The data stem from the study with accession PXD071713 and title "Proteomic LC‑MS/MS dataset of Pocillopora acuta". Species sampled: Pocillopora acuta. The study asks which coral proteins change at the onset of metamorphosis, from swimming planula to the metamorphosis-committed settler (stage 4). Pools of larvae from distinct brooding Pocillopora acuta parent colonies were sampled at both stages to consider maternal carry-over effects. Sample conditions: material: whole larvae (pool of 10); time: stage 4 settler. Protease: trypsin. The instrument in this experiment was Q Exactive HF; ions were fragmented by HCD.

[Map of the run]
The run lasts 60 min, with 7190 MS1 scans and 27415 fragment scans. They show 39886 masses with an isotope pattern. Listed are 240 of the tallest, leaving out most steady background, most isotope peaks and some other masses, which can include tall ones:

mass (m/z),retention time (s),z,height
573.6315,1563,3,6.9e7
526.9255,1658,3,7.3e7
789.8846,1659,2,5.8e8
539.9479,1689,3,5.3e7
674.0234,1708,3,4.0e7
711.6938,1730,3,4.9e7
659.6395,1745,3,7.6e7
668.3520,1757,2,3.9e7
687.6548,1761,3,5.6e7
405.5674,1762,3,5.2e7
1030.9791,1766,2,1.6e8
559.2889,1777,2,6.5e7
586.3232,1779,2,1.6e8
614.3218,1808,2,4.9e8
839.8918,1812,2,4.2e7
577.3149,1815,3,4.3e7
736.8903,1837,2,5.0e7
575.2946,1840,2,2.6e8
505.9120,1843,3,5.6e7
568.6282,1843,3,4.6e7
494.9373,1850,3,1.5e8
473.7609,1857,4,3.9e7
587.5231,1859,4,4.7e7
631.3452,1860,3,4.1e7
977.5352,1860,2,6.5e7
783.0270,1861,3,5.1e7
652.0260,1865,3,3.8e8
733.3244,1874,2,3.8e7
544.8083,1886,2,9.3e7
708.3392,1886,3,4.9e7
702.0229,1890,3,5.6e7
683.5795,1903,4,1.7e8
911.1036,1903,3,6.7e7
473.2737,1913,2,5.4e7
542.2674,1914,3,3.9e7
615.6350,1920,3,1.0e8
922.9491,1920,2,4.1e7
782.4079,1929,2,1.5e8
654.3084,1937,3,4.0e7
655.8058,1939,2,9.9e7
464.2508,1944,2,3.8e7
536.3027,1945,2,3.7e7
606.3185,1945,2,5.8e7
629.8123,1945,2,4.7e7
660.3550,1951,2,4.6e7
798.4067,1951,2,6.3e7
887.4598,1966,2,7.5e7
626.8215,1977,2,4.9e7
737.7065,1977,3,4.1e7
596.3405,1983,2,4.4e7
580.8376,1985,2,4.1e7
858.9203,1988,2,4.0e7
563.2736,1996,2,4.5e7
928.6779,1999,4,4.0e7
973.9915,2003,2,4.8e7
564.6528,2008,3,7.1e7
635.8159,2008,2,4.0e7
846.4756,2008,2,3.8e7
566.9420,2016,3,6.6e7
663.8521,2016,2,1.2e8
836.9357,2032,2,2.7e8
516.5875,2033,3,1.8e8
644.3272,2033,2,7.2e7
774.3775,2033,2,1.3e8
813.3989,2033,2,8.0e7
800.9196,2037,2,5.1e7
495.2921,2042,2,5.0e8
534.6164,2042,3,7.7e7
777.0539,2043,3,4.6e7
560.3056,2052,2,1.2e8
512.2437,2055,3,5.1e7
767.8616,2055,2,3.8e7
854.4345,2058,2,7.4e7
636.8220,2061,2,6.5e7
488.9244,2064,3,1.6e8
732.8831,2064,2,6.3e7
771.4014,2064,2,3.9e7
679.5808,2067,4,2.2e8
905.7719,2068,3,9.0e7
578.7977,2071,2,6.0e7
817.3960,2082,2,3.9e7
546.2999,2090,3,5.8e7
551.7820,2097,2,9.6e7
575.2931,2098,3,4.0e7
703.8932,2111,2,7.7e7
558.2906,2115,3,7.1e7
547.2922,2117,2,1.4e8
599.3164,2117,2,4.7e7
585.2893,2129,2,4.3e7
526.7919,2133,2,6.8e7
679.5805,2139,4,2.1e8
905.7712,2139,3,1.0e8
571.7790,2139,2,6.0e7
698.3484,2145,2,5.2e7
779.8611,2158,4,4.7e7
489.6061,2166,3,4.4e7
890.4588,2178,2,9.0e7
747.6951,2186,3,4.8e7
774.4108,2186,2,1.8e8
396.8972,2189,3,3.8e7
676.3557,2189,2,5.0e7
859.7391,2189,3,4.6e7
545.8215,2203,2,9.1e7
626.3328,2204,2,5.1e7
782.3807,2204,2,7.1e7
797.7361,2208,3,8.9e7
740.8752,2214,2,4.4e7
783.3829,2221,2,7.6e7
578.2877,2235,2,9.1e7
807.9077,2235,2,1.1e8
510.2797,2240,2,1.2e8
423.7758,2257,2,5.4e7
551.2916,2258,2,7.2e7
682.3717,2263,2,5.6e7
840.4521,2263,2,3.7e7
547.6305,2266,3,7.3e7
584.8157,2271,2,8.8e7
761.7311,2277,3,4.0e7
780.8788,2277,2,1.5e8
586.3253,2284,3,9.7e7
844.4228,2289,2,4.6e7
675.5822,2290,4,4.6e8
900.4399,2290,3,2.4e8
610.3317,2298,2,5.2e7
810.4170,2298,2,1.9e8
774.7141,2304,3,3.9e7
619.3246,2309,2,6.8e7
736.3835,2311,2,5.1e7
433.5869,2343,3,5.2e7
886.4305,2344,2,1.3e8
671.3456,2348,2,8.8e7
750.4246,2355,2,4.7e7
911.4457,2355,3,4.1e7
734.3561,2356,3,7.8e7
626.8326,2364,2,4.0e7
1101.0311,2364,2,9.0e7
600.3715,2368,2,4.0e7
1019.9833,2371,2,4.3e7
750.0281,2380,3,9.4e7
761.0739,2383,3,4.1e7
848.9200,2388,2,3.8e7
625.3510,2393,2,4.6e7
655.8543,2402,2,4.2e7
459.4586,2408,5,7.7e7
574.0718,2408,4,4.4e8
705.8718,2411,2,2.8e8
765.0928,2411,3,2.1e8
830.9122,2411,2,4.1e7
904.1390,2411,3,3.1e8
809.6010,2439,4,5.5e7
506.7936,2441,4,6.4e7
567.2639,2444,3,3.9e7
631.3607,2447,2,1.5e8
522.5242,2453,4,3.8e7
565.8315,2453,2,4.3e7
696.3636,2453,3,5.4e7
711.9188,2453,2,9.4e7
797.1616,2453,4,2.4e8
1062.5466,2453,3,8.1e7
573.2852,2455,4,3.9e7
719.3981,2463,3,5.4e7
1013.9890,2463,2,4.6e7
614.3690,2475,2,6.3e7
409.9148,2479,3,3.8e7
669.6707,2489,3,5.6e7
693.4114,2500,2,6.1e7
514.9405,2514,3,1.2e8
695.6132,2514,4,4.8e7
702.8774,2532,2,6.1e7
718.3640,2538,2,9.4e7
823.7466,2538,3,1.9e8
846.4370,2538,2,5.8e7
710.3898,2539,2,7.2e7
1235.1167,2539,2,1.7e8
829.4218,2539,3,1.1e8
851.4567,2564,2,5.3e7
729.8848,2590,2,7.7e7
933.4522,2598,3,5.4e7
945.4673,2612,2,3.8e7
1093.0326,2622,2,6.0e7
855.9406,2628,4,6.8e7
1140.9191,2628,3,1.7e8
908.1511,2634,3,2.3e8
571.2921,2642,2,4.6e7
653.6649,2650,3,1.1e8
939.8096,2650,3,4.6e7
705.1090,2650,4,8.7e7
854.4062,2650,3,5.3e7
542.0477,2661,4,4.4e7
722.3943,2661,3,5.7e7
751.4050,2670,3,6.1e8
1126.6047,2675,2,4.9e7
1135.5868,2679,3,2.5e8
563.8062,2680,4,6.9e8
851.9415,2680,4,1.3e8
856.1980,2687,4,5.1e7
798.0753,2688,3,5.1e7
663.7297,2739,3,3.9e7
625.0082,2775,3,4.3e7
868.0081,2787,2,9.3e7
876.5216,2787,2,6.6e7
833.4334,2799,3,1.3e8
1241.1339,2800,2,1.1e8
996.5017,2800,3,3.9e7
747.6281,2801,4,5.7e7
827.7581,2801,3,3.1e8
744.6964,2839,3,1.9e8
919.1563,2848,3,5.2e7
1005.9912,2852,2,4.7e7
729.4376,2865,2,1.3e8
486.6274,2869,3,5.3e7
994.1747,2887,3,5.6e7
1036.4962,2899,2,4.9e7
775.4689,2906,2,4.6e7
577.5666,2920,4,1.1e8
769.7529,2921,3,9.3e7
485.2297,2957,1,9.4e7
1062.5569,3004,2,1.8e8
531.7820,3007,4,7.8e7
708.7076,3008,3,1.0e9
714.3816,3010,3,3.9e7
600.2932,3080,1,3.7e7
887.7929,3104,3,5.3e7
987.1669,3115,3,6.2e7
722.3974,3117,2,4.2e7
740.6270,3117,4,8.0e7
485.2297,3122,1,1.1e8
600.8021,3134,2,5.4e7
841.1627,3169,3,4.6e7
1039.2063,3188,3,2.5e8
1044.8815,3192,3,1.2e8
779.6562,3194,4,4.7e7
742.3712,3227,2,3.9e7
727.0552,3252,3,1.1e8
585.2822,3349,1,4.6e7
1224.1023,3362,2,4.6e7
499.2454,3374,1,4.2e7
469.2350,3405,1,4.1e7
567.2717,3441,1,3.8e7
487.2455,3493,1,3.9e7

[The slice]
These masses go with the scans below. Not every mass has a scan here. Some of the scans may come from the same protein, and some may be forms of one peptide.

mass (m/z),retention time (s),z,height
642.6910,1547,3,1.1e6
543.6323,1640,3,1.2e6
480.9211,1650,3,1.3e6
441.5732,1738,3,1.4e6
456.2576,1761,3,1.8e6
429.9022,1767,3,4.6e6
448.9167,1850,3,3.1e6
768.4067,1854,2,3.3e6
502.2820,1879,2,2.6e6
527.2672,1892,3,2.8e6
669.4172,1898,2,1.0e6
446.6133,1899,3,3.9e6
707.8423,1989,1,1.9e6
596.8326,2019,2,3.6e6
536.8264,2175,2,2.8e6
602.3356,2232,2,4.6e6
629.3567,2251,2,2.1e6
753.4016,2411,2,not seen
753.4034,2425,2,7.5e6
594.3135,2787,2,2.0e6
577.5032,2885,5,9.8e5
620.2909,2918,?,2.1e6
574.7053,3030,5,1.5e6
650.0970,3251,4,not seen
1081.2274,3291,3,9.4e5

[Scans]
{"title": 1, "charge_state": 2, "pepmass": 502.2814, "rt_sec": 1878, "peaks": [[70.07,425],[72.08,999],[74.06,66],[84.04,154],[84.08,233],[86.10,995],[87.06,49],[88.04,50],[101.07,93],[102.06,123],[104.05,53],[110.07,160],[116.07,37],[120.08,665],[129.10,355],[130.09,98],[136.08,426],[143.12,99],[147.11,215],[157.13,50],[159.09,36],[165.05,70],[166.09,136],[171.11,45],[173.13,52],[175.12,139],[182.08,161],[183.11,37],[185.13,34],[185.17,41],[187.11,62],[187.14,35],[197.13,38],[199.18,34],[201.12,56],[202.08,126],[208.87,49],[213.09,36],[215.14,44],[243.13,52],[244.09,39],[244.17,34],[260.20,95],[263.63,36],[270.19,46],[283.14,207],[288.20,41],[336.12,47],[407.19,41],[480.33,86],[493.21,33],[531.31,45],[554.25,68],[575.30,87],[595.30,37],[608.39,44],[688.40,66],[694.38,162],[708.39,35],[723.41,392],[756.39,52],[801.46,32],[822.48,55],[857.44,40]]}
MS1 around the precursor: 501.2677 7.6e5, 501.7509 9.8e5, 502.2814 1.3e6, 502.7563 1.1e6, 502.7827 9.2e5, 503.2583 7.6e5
Peaks accounted for:
84.04  imm E-H2O
84.08  imm K-NH3
86.10  imm L/I
87.06  imm N
102.06  imm E
129.10  y1-H2O
130.09  y1-NH3
147.11  y1
202.08  b2
575.30  y5
Peptide call: SNLLGELEK selected as M+1
Match confidence: 0.55
Alternatives: something unlisted [0.45]
Protein: Uncharacterized protein (pdam_00001019, A0A3M6T656, Pocillopora damicornis), if the peptide is right

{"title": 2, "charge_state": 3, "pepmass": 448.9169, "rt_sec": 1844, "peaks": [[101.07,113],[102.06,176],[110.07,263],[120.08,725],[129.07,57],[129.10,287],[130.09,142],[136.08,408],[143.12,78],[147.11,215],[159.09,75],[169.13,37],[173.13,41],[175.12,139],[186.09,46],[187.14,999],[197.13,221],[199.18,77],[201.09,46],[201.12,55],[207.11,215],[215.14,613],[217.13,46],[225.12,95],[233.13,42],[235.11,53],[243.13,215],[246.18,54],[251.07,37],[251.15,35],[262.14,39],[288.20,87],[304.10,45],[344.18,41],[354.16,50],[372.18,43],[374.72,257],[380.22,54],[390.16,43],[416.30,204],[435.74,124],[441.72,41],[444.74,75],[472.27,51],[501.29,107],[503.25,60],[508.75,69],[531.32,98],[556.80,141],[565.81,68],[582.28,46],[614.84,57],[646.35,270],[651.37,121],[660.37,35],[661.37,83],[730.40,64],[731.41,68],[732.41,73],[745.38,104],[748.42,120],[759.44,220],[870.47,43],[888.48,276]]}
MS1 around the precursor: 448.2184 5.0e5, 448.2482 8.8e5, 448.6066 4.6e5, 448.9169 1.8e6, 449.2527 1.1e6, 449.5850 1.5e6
Peaks accounted for:
102.06  imm E
129.10  y1-H2O
130.09  y1-NH3
147.11  y1
187.14  a2
197.13  b2-H2O
215.14  b2
225.12  internal-LE-H2O
243.13  internal-LE
344.18  b3
354.16  internal-EIE-H2O
372.18  internal-EIE
380.22  y6++
416.30  y3
435.74  y7-H2O++
444.74  y7++
501.29  y8++
531.32  y4
556.80  y9-H2O++
565.81  y9++
646.35  y5
759.44  y6
870.47  y7-H2O
888.48  y7
Peptide call: TLEIEIDDLRK
Match confidence: 0.99
Protein: Uncharacterized protein (pdam_00001019, A0A3M6T656, Pocillopora damicornis)

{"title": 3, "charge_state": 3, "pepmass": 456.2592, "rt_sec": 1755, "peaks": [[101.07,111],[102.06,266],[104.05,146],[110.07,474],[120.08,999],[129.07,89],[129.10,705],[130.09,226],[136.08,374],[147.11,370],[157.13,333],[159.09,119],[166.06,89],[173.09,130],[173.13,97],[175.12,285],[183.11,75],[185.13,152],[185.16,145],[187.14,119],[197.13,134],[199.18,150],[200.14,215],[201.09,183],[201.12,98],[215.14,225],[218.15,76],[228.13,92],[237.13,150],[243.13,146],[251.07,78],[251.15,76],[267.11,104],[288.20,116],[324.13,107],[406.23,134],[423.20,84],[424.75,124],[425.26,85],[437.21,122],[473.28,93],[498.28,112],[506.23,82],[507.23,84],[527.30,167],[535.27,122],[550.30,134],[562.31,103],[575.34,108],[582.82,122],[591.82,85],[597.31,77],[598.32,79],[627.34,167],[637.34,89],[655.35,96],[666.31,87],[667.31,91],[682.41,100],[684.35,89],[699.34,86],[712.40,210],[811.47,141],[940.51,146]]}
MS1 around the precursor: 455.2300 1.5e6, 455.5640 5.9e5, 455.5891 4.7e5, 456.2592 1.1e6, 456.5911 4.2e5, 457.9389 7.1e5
Peaks accounted for:
102.06  imm E
110.07  imm H
129.10  y1-H2O
130.09  y1-NH3
147.11  y1
157.13  a2
185.13  b2
406.23  y7++
527.30  y9++
575.34  y5
582.82  y10-H2O++
591.82  y10++
627.34  y11++
712.40  y6
811.47  y7
940.51  y8
Peptide call: IAELEVHLESVK
Match confidence: 0.99
Protein: Uncharacterized protein (pdam_00001019, A0A3M6T656, Pocillopora damicornis)

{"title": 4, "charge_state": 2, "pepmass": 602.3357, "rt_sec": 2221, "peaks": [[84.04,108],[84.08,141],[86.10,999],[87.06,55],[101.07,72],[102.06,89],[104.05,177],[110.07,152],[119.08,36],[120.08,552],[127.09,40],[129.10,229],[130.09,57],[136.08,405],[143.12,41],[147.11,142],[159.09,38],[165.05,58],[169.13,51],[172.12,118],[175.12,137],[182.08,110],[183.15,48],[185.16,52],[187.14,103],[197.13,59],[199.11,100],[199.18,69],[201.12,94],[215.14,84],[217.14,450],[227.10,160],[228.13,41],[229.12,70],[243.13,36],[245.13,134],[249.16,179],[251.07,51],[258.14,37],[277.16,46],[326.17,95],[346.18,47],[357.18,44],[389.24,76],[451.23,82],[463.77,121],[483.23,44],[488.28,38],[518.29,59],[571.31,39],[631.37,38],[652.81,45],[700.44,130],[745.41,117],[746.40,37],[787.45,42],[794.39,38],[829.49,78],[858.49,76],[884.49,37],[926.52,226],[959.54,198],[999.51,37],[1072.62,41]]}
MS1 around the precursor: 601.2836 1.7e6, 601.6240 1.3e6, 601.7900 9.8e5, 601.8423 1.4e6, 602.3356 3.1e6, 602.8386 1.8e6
Peaks accounted for:
84.04  imm E-H2O
84.08  imm K-NH3
86.10  imm L/I
87.06  imm N
102.06  imm E
104.05  imm M
129.10  y1-H2O
130.09  y1-NH3
147.11  y1
217.14  a2
245.13  b2
258.14  y2-H2O
346.18  b3
357.18  internal-NIE
389.24  y3
518.29  y4
631.37  y5
745.41  y6
858.49  y7
959.54  y8
1072.62  y9
Peptide call: MLTLNIEIEK
Match confidence: 0.99
Protein: Uncharacterized protein (pdam_00001019, A0A3M6T656, Pocillopora damicornis)

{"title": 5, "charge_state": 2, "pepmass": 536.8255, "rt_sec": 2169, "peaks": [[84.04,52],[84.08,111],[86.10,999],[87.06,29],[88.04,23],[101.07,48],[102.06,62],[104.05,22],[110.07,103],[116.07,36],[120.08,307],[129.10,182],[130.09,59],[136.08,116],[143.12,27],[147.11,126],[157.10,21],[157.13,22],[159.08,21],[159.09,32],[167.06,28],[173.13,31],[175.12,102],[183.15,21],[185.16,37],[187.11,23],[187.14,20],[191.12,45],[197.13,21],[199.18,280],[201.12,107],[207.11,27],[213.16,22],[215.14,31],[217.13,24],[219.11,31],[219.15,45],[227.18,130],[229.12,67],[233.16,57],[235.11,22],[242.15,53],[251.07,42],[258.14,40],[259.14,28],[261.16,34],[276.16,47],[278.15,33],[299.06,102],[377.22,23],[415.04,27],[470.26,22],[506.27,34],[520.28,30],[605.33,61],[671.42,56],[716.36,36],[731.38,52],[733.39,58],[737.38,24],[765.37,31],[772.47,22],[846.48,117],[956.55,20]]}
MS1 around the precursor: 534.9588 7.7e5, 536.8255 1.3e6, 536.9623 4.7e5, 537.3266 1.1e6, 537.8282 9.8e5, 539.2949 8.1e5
Peaks accounted for:
84.04  imm E-H2O
84.08  imm K-NH3
86.10  imm L/I
101.07  imm Q
102.06  imm E
104.05  imm M
129.10  y1-H2O
130.09  y1-NH3
147.11  y1
199.18  a2
201.12  internal-VE-CO
227.18  b2
229.12  internal-VE
242.15  internal-LQ
278.15  y2
377.22  y3
506.27  y4
605.33  y5
716.36  y6-NH3
733.39  y6
846.48  y7
Peptide call: LLLQVEVMK
Match confidence: 0.99
Protein: Uncharacterized protein (pdam_00001019, A0A3M6T656, Pocillopora damicornis)

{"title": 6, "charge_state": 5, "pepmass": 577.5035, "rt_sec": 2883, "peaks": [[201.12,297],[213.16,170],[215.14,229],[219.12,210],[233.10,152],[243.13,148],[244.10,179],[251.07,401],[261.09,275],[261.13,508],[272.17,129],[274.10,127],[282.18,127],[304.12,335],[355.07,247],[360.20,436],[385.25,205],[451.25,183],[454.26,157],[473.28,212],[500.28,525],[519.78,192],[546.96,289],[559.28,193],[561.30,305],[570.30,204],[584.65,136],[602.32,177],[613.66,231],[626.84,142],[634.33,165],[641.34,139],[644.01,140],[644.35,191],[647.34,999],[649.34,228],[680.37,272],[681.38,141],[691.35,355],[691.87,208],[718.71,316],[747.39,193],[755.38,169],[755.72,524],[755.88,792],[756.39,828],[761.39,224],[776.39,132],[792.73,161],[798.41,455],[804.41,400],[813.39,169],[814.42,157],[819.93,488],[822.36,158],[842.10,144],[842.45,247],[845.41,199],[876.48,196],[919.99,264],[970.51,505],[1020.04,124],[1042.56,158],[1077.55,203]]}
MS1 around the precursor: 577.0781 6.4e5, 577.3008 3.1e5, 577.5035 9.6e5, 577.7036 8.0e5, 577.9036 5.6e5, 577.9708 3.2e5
Peaks accounted for:
201.12  internal-VT
213.16  internal-VL
215.14  internal-IT
243.13  internal-LE
261.13  b2
360.20  b3
451.25  y7++
473.28  b4
519.78  y8++
546.96  y13+++
561.30  y9-H2O++
570.30  y9++
584.65  y14+++
602.32  b5
613.66  y15+++
626.84  y10++
647.34  y16+++
680.37  y17+++
691.35  y11++
718.71  y18+++
755.88  y12++
756.39  y12++ isotope
761.39  y19+++
804.41  y20+++
819.93  y13++
842.10  y21+++
845.41  b7
876.48  y14++
919.99  y15++
970.51  y16++
1020.04  y17++
1077.55  y18++
Peptide call: IM[+15.9949]VLEQDVTSLKEEITHLLNDRDR
Match confidence: 0.99
Protein: Uncharacterized protein (pdam_00001019, A0A3M6T656, Pocillopora damicornis)

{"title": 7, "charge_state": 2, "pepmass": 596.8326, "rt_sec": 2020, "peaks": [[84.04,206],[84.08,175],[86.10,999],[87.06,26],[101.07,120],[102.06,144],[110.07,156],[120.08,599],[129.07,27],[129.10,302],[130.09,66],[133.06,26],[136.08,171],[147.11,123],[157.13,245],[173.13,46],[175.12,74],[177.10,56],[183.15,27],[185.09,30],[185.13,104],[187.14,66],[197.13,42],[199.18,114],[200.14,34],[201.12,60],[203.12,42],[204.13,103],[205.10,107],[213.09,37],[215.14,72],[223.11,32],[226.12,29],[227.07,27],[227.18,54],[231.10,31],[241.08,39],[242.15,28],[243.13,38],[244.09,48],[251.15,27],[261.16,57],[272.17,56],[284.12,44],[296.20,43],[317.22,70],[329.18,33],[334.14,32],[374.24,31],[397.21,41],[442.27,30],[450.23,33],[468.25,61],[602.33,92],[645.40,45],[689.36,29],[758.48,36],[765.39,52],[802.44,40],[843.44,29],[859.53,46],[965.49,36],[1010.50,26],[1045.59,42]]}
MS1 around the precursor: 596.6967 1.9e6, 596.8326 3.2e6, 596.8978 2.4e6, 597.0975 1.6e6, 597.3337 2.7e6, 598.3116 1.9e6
Peaks accounted for:
84.04  imm E-H2O
84.08  imm K-NH3
86.10  imm L/I
87.06  imm N
102.06  imm E
120.08  imm F
129.10  y1-H2O
130.09  y1-NH3
147.11  y1
177.10  a2
187.14  internal-TL-CO
197.13  internal-TL-H2O
199.18  internal-II-CO
204.13  y2
205.10  b2
215.14  internal-TL
227.18  internal-II
317.22  y3
329.18  internal-TLN
334.14  b3
442.27  internal-LNTI
645.40  y6
758.48  y7
859.53  y8
1045.59  y10
Peptide call: FGETLNTIIGK
Match confidence: 0.99
Protein: Uncharacterized protein (pdam_00001019, A0A3M6T656, Pocillopora damicornis)

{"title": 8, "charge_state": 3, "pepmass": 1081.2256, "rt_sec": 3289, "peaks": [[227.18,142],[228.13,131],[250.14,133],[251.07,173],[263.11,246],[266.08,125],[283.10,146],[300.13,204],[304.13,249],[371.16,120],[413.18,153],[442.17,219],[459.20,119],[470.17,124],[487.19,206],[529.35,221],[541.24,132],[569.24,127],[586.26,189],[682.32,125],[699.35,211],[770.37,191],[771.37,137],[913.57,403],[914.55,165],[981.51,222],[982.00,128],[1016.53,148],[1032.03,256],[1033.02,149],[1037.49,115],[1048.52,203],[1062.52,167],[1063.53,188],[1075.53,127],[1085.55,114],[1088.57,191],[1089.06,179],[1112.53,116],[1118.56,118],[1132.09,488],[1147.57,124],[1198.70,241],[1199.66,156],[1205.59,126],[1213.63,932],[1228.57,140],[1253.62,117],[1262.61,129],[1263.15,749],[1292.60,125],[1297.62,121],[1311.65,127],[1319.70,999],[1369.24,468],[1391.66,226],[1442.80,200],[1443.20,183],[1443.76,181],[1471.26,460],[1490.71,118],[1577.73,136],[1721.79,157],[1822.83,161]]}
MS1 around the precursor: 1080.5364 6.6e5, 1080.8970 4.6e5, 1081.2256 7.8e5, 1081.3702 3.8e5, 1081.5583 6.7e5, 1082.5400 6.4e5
Peaks accounted for:
227.18  internal-IL
283.10  b3-NH3
300.13  b3
487.19  b5-NH3
529.35  y4
586.26  b6-NH3
699.35  b7-NH3
913.57  y7
981.51  y17++
1032.03  y18++
1048.52  b10-NH3
1088.57  y19++
1132.09  y20++
1198.70  y10
1213.63  y21++
1263.15  y22++
1319.70  y23++
1369.24  y24++
1471.26  y26++
Peptide call: NGQGFVLVYSITAQSTFNDLGDLRDQILR selected as M+1
Match confidence: 0.85
Alternatives: something unlisted [0.15]
Protein: small monomeric GTPase (pdam_00020066, A0A3M6UCR4, Pocillopora damicornis)

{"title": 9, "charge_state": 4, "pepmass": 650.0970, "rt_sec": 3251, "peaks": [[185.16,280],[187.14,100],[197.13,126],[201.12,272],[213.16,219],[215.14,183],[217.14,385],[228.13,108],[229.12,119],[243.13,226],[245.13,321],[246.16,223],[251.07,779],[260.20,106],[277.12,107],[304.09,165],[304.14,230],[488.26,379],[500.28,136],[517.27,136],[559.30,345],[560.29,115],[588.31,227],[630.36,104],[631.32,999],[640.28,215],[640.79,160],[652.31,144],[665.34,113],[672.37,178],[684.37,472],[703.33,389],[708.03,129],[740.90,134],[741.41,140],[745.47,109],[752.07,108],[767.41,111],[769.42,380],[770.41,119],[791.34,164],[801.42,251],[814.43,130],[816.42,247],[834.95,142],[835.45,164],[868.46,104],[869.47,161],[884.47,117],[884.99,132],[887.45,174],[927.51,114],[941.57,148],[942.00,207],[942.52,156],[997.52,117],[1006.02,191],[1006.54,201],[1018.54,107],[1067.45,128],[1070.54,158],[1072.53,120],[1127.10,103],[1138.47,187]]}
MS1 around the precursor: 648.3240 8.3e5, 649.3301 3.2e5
Peaks accounted for:
217.14  a2
245.13  b2
517.27  y4
630.36  y5
684.37  y11++
740.90  y12++
741.41  y12++ isotope
767.41  y6
834.95  y14++
835.45  y14++ isotope
868.46  y7
869.47  y7 isotope
884.47  y15++
942.00  y16++
997.52  y17-NH3++
1006.02  y17++
1070.54  y18++
1127.10  y19++
Peptide call: IMVLEQDVTSLKEEITHLLNDR selected as M+1
Match confidence: 0.99
Protein: Uncharacterized protein (pdam_00001019, A0A3M6T656, Pocillopora damicornis)

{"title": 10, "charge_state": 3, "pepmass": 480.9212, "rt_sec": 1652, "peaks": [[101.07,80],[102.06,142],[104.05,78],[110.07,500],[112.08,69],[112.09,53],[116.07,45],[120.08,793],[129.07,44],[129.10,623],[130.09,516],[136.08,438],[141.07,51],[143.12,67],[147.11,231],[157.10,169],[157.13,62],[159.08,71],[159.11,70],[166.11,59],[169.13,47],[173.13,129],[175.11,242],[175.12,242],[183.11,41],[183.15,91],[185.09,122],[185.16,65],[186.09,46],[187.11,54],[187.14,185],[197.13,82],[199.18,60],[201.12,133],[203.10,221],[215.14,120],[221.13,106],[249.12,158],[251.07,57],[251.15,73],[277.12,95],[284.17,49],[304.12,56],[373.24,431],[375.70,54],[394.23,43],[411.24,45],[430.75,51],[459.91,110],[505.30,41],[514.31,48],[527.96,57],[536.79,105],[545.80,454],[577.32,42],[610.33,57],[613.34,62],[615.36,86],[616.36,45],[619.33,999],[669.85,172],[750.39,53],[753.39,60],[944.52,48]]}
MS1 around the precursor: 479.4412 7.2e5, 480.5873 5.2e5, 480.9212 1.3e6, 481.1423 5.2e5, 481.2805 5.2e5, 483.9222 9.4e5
Peaks accounted for:
102.06  imm E
112.09  imm R-NH3
120.08  imm F
166.11  y2++
173.13  internal-SL-CO
175.11  a2
175.12  y1
183.11  internal-SL-H2O
185.09  b2-H2O
187.14  internal-IT-CO
197.13  internal-IT-H2O
201.12  internal-SL
203.10  b2
215.14  internal-IT
221.13  internal-TF-CO
249.12  internal-TF
277.12  internal-FE
373.24  y6++
430.75  y7++
514.31  y4-NH3
536.79  y9-H2O++
545.80  y9++
610.33  y10-H2O++
619.33  y10++
669.85  y11++
944.52  y8-NH3
Peptide call: TTFETDITSLRR selected as M+1
Match confidence: 0.99
Protein: Uncharacterized protein (pdam_00001019, A0A3M6T656, Pocillopora damicornis)

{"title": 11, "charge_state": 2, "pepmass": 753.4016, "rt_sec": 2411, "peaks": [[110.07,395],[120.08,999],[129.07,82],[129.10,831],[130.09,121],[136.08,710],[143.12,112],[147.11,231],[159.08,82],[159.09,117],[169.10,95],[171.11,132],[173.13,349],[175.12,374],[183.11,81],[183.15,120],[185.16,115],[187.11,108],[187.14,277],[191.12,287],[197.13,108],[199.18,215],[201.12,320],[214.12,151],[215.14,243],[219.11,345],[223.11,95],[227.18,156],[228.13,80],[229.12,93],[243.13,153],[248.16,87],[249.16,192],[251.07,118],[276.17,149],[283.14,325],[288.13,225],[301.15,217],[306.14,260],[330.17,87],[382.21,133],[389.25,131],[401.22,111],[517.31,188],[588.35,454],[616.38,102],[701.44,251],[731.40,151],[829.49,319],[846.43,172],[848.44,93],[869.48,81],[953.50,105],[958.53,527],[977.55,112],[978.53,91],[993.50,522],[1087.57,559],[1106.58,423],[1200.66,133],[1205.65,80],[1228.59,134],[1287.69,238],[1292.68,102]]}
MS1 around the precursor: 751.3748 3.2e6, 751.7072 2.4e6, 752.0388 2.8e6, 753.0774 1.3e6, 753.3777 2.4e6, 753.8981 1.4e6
Peaks accounted for:
120.08  imm F
175.12  y1
191.12  a2
219.11  b2
276.17  y2
288.13  b3-H2O
306.14  b3
330.17  internal-SLE
389.25  y3
401.22  b4-H2O
517.31  y4
588.35  y5
701.44  y6
829.49  y7
958.53  y8
1087.57  y9
1200.66  y10
1287.69  y11
Peptide call: FASLEEQLAQITR
Match confidence: 0.99
Protein: Uncharacterized protein (pdam_00001019, A0A3M6T656, Pocillopora damicornis)

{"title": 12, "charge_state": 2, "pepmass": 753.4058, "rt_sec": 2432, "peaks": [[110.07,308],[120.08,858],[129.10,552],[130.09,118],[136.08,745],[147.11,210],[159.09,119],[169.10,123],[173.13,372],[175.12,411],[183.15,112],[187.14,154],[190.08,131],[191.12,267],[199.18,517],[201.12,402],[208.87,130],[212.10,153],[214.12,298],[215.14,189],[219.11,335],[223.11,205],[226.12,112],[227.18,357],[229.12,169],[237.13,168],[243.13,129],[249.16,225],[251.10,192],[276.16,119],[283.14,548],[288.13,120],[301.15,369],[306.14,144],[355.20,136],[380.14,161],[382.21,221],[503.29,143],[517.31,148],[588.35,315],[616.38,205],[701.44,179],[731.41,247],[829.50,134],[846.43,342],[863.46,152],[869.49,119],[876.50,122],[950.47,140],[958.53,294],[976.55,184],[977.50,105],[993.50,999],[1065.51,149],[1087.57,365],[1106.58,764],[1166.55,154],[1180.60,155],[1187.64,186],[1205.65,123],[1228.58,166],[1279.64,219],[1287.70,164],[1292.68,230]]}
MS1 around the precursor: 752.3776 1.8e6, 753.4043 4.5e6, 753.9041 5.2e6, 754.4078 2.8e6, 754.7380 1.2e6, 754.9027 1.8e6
Same precursor as scan 11 and at about the same time. The peaks in common include scan 11's y2, y4, y5, y6, y7, y8, y9 and y11.
Peaks accounted for:
120.08  imm F
175.12  y1
191.12  a2
219.11  b2
276.16  y2
288.13  b3-H2O
306.14  b3
517.31  y4
588.35  y5
701.44  y6
829.50  y7
958.53  y8
1087.57  y9
1287.70  y11
Peptide call: FASLEEQLAQITR
Match confidence: 0.90
Protein: Uncharacterized protein (pdam_00001019, A0A3M6T656, Pocillopora damicornis)

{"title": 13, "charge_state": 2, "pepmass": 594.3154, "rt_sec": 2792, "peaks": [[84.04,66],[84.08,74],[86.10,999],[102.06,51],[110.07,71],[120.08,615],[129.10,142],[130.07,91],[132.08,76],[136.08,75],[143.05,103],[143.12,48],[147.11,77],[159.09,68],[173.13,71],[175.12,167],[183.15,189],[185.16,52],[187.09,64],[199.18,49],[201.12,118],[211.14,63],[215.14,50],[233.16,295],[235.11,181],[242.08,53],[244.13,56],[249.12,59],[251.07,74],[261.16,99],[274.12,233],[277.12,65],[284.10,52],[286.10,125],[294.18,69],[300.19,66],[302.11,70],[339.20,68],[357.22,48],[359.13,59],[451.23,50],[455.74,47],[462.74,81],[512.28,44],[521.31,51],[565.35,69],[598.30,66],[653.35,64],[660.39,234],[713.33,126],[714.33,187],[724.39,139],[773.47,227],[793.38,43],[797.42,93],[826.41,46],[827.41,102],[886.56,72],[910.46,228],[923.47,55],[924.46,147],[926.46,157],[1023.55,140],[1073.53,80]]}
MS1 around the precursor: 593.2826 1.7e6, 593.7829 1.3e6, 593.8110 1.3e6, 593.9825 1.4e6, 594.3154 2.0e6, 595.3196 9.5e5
Peaks accounted for:
84.04  imm E-H2O
84.08  imm K-NH3
86.10  imm L/I
102.06  imm E
120.08  imm F
129.10  y1-H2O
147.11  y1
233.16  a2
261.16  b2
294.18  y2
521.31  y4
797.42  y6
926.46  y7
1073.53  y8
Peptide call: IFEFENLFK selected as M+1
Match confidence: 0.90
Protein: Uncharacterized protein (pdam_00001019, A0A3M6T656, Pocillopora damicornis)

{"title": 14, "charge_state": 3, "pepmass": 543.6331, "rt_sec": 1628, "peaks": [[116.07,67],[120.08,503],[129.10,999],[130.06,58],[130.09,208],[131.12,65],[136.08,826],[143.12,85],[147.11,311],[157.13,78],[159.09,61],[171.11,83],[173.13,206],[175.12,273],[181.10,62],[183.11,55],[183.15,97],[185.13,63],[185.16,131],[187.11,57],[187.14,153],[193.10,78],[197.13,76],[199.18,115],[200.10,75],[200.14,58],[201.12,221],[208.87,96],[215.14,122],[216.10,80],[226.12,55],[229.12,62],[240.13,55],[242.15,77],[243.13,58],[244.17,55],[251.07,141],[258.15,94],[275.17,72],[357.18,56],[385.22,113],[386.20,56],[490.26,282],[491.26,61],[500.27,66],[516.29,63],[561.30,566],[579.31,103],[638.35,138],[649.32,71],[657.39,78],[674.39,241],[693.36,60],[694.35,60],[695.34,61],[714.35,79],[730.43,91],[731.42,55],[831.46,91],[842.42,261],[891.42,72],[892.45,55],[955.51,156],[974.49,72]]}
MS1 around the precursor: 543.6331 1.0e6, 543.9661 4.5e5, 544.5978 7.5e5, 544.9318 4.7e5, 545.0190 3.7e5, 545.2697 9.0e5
Peaks accounted for:
129.10  y1-H2O
130.09  y1-NH3
147.11  y1
258.15  y2-NH3
275.17  y2
357.18  internal-DLQ
385.22  y3-H2O
386.20  y3-NH3
490.26  y4
561.30  y5
674.39  y6
694.35  y12++
842.42  b7
955.51  b8
Peptide call: LKDLQEDLLASQQK
Match confidence: 0.99
Protein: Uncharacterized protein (pdam_00001019, A0A3M6T656, Pocillopora damicornis)

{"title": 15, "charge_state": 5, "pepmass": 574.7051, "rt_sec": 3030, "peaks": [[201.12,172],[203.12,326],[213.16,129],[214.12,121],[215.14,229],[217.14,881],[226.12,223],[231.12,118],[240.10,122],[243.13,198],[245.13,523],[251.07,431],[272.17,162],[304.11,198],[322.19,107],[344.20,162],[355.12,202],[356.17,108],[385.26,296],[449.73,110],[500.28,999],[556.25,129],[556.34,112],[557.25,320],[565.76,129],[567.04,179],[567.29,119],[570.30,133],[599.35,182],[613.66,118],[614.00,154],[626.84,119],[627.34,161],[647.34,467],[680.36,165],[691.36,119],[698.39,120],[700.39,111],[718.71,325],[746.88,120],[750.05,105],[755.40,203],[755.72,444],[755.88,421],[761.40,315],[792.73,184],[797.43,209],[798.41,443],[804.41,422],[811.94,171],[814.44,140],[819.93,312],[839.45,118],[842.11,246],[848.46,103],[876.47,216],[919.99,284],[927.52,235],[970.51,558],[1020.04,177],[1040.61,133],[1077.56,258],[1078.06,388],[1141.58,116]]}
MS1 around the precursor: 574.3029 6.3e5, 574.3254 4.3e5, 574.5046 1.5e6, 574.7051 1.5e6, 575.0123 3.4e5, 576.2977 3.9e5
Peaks accounted for:
201.12  internal-VT
203.12  internal-MV-CO
213.16  internal-VL
215.14  internal-IT
217.14  a2
231.12  internal-MV
243.13  internal-LE
245.13  b2
344.20  b3
570.30  y9++
613.66  y15+++
614.00  y15+++ isotope
626.84  y10++
627.34  y10++ isotope
647.34  y16+++
680.36  y17+++
691.36  y11++
718.71  y18+++
746.88  y12-H2O++
755.88  y12++
761.40  y19+++
804.41  y20+++
819.93  y13++
842.11  y21+++
876.47  y14++
919.99  y15++
970.51  y16++
1020.04  y17++
1077.56  y18++
1078.06  y18++ isotope
Peptide call: IMVLEQDVTSLKEEITHLLNDRDR selected as M+2
Match confidence: 0.98
Protein: Uncharacterized protein (pdam_00001019, A0A3M6T656, Pocillopora damicornis)

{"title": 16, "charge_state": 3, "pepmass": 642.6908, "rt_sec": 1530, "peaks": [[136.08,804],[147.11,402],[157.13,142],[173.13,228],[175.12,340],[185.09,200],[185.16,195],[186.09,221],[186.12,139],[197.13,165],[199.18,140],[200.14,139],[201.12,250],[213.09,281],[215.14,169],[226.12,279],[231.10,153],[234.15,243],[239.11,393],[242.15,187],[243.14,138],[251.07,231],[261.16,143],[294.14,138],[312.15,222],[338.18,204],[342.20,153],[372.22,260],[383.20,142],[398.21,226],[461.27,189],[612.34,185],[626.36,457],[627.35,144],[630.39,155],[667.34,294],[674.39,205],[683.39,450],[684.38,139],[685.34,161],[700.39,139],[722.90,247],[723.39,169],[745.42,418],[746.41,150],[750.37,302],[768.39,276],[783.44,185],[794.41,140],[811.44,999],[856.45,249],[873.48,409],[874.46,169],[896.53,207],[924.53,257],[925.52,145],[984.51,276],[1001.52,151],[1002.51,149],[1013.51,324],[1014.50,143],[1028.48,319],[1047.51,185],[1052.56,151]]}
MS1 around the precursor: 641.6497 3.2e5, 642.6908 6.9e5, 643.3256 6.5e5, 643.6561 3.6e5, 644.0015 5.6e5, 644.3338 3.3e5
Peaks accounted for:
147.11  y1
234.15  y2
342.20  b6++
461.27  y4
626.36  b5
674.39  y6
683.39  b6
745.42  y7
794.41  b7-NH3
811.44  b7
856.45  y8-NH3
873.48  y8
896.53  a8
924.53  b8
984.51  y9-NH3
Peptide call: IRDLQGQLQQANVNISK selected as M+1
Match confidence: 0.99
Protein: Uncharacterized protein (pdam_00001019, A0A3M6T656, Pocillopora damicornis)

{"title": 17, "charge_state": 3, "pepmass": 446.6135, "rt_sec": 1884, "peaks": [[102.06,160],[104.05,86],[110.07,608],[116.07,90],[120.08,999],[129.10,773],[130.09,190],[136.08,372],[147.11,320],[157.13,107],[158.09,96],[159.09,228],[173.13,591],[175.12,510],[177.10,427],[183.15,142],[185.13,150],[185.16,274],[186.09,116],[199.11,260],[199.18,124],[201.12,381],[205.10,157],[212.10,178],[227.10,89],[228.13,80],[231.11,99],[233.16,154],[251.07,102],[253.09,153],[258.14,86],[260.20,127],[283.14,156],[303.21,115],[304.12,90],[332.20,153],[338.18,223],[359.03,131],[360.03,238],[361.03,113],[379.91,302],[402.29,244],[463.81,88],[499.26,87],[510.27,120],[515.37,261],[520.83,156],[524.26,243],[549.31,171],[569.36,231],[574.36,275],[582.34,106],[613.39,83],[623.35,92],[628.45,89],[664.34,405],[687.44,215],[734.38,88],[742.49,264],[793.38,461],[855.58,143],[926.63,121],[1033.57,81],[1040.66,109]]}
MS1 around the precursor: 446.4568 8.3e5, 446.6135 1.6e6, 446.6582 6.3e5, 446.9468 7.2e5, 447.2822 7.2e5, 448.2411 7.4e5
Peaks accounted for:
158.09  y1-NH3
173.13  a2
175.12  y1
201.12  b2
283.14  internal-PNA
303.21  y2
379.91  y10+++
402.29  y3
463.81  y8++
510.27  internal-PNALN
515.37  y4
520.83  y9++
569.36  y10++
623.35  internal-PNALNI
628.45  y5
742.49  y6
855.58  y7
1040.66  y9
Peptide call: LSPNALNIIVKR
Match confidence: 0.99
Protein: EF-hand domain-containing protein (pdam_00013540, A0A3M6TD78, Pocillopora damicornis)

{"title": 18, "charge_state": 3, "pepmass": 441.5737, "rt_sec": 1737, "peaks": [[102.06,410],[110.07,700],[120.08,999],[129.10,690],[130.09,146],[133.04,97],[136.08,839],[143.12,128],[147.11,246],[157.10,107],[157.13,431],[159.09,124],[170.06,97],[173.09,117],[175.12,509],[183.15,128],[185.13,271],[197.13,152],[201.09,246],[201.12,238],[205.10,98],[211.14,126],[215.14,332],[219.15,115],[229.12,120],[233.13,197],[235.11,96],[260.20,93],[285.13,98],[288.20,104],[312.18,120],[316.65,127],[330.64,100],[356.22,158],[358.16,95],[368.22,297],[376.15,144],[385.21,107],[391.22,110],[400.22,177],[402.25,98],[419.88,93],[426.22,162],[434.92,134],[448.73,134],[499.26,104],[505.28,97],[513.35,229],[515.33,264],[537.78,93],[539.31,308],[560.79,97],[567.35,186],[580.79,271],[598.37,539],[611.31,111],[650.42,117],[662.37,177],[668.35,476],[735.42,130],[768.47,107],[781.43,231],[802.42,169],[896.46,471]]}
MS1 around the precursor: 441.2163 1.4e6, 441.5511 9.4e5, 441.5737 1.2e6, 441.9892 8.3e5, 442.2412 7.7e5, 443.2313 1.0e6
Peaks accounted for:
102.06  imm E
110.07  imm H
157.13  a2
175.12  y1
185.13  b2
205.10  y3-NH3++
312.18  y2
358.16  internal-EID
391.22  y6++
426.22  y3
448.73  y7++
505.28  y8++
539.31  y4
560.79  y9-H2O++
668.35  y5
781.43  y6
896.46  y7
Peptide call: LAEIDIELNHR
Match confidence: 0.99
Protein: Uncharacterized protein (pdam_00001019, A0A3M6T656, Pocillopora damicornis)

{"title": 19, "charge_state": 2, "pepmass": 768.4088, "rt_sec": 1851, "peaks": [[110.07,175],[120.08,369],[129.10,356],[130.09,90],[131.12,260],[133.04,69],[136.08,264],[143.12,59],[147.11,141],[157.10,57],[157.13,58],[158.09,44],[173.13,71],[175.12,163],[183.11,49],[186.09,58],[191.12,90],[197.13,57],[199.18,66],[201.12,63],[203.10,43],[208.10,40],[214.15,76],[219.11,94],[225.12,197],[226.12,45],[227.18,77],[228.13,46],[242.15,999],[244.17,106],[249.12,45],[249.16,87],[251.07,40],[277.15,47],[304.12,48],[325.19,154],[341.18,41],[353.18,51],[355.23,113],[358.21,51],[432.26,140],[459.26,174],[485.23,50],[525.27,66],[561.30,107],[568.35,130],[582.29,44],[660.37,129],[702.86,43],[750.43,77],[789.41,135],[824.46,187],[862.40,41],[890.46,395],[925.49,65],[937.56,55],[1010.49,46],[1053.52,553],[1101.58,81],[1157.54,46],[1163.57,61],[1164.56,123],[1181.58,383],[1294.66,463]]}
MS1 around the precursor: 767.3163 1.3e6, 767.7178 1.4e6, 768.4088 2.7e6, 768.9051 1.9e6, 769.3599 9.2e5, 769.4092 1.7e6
Peaks accounted for:
136.08  imm Y
158.09  y1-NH3
173.13  internal-SI-CO
175.12  y1
183.11  internal-SI-H2O
201.12  internal-SI
214.15  a2
225.12  b2-NH3
242.15  b2
355.23  b3
358.21  y3-NH3
432.26  y4
561.30  y5
582.29  y10-H2O++
660.37  y6
702.86  y12-H2O++
789.41  y7
890.46  y8
1053.52  y9
1163.57  y10-H2O
1164.56  y10-NH3
1181.58  y10
1294.66  y11
Peptide call: LQIQYTEVEGSIR
Match confidence: 0.99
Protein: Uncharacterized protein (pdam_00001019, A0A3M6T656, Pocillopora damicornis)

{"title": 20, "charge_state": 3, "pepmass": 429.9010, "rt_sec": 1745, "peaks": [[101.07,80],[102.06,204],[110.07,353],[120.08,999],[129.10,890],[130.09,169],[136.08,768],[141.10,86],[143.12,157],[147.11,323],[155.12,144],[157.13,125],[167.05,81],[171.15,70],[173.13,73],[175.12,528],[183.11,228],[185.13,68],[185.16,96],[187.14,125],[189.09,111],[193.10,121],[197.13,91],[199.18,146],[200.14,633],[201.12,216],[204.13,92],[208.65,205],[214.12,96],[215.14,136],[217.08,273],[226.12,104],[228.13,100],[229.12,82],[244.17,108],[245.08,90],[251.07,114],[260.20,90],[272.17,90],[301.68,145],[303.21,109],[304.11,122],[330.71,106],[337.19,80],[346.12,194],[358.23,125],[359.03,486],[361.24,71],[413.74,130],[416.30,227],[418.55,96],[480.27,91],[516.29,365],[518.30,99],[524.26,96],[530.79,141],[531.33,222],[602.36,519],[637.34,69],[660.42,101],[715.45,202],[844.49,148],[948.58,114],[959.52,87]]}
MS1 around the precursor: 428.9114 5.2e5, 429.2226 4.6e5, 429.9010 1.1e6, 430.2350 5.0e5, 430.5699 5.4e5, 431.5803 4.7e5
Peaks accounted for:
102.06  imm E
175.12  y1
200.14  a2
208.65  y3++
228.13  b2
301.68  y5++
303.21  y2
346.12  internal-TDE
358.23  y6++
413.74  y7-H2O++
416.30  y3
480.27  y8++
530.79  y9++
531.33  y4
602.36  y5
715.45  y6
844.49  y7
959.52  y8
Peptide call: NLTDEIADLKR
Match confidence: 0.99
Protein: Uncharacterized protein (pdam_00001019, A0A3M6T656, Pocillopora damicornis)

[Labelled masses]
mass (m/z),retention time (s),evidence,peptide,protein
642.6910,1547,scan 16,IRDLQGQLQQANVNISK selected as M+1,Uncharacterized protein (A0A3M6T656)
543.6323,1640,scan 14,LKDLQEDLLASQQK,Uncharacterized protein (A0A3M6T656)
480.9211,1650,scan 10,TTFETDITSLRR selected as M+1,Uncharacterized protein (A0A3M6T656)
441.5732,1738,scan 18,LAEIDIELNHR,Uncharacterized protein (A0A3M6T656)
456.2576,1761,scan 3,IAELEVHLESVK,Uncharacterized protein (A0A3M6T656)
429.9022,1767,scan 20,NLTDEIADLKR,Uncharacterized protein (A0A3M6T656)
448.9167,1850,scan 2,TLEIEIDDLRK,Uncharacterized protein (A0A3M6T656)
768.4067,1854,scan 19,LQIQYTEVEGSIR,Uncharacterized protein (A0A3M6T656)
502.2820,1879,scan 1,SNLLGELEK selected as M+1 (uncertain),"Uncharacterized protein (A0A3M6T656), if the peptide is right"
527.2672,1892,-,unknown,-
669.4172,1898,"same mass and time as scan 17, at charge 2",LSPNALNIIVKR,EF-hand domain-containing protein (A0A3M6TD78)
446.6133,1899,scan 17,LSPNALNIIVKR,EF-hand domain-containing protein (A0A3M6TD78)
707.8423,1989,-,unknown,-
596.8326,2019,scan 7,FGETLNTIIGK,Uncharacterized protein (A0A3M6T656)
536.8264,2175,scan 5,LLLQVEVMK,Uncharacterized protein (A0A3M6T656)
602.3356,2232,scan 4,MLTLNIEIEK,Uncharacterized protein (A0A3M6T656)
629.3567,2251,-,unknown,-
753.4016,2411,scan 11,FASLEEQLAQITR,Uncharacterized protein (A0A3M6T656)
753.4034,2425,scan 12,FASLEEQLAQITR,Uncharacterized protein (A0A3M6T656)
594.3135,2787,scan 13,IFEFENLFK selected as M+1,Uncharacterized protein (A0A3M6T656)
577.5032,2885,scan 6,IM[+15.9949]VLEQDVTSLKEEITHLLNDRDR,Uncharacterized protein (A0A3M6T656)
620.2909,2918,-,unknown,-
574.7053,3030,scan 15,IMVLEQDVTSLKEEITHLLNDRDR selected as M+2,Uncharacterized protein (A0A3M6T656)
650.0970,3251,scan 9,IMVLEQDVTSLKEEITHLLNDR selected as M+1,Uncharacterized protein (A0A3M6T656)
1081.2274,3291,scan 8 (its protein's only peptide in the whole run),NGQGFVLVYSITAQSTFNDLGDLRDQILR selected as M+1,small monomeric GTPase (A0A3M6UCR4) (rests on one peptide)

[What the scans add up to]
- Scans 2, 3, 4, 5, 6, 7, 9, 10, 11, 12, 13, 14, 15, 16, 18, 19 and 20: 15 peptides of Uncharacterized protein (pdam_00001019, A0A3M6T656, Pocillopora damicornis). These scans cover residues 79-87, 898-907, 1002-1012, 1166-1176, 1189-1205, 1231-1239, 1456-1468, 1528-1538, 1638-1661, 2174-2187, 2352-2364, 2635-2646, 3334-3344 and 3371-3382 of its 3732 residues. Scan 1 may belong here too.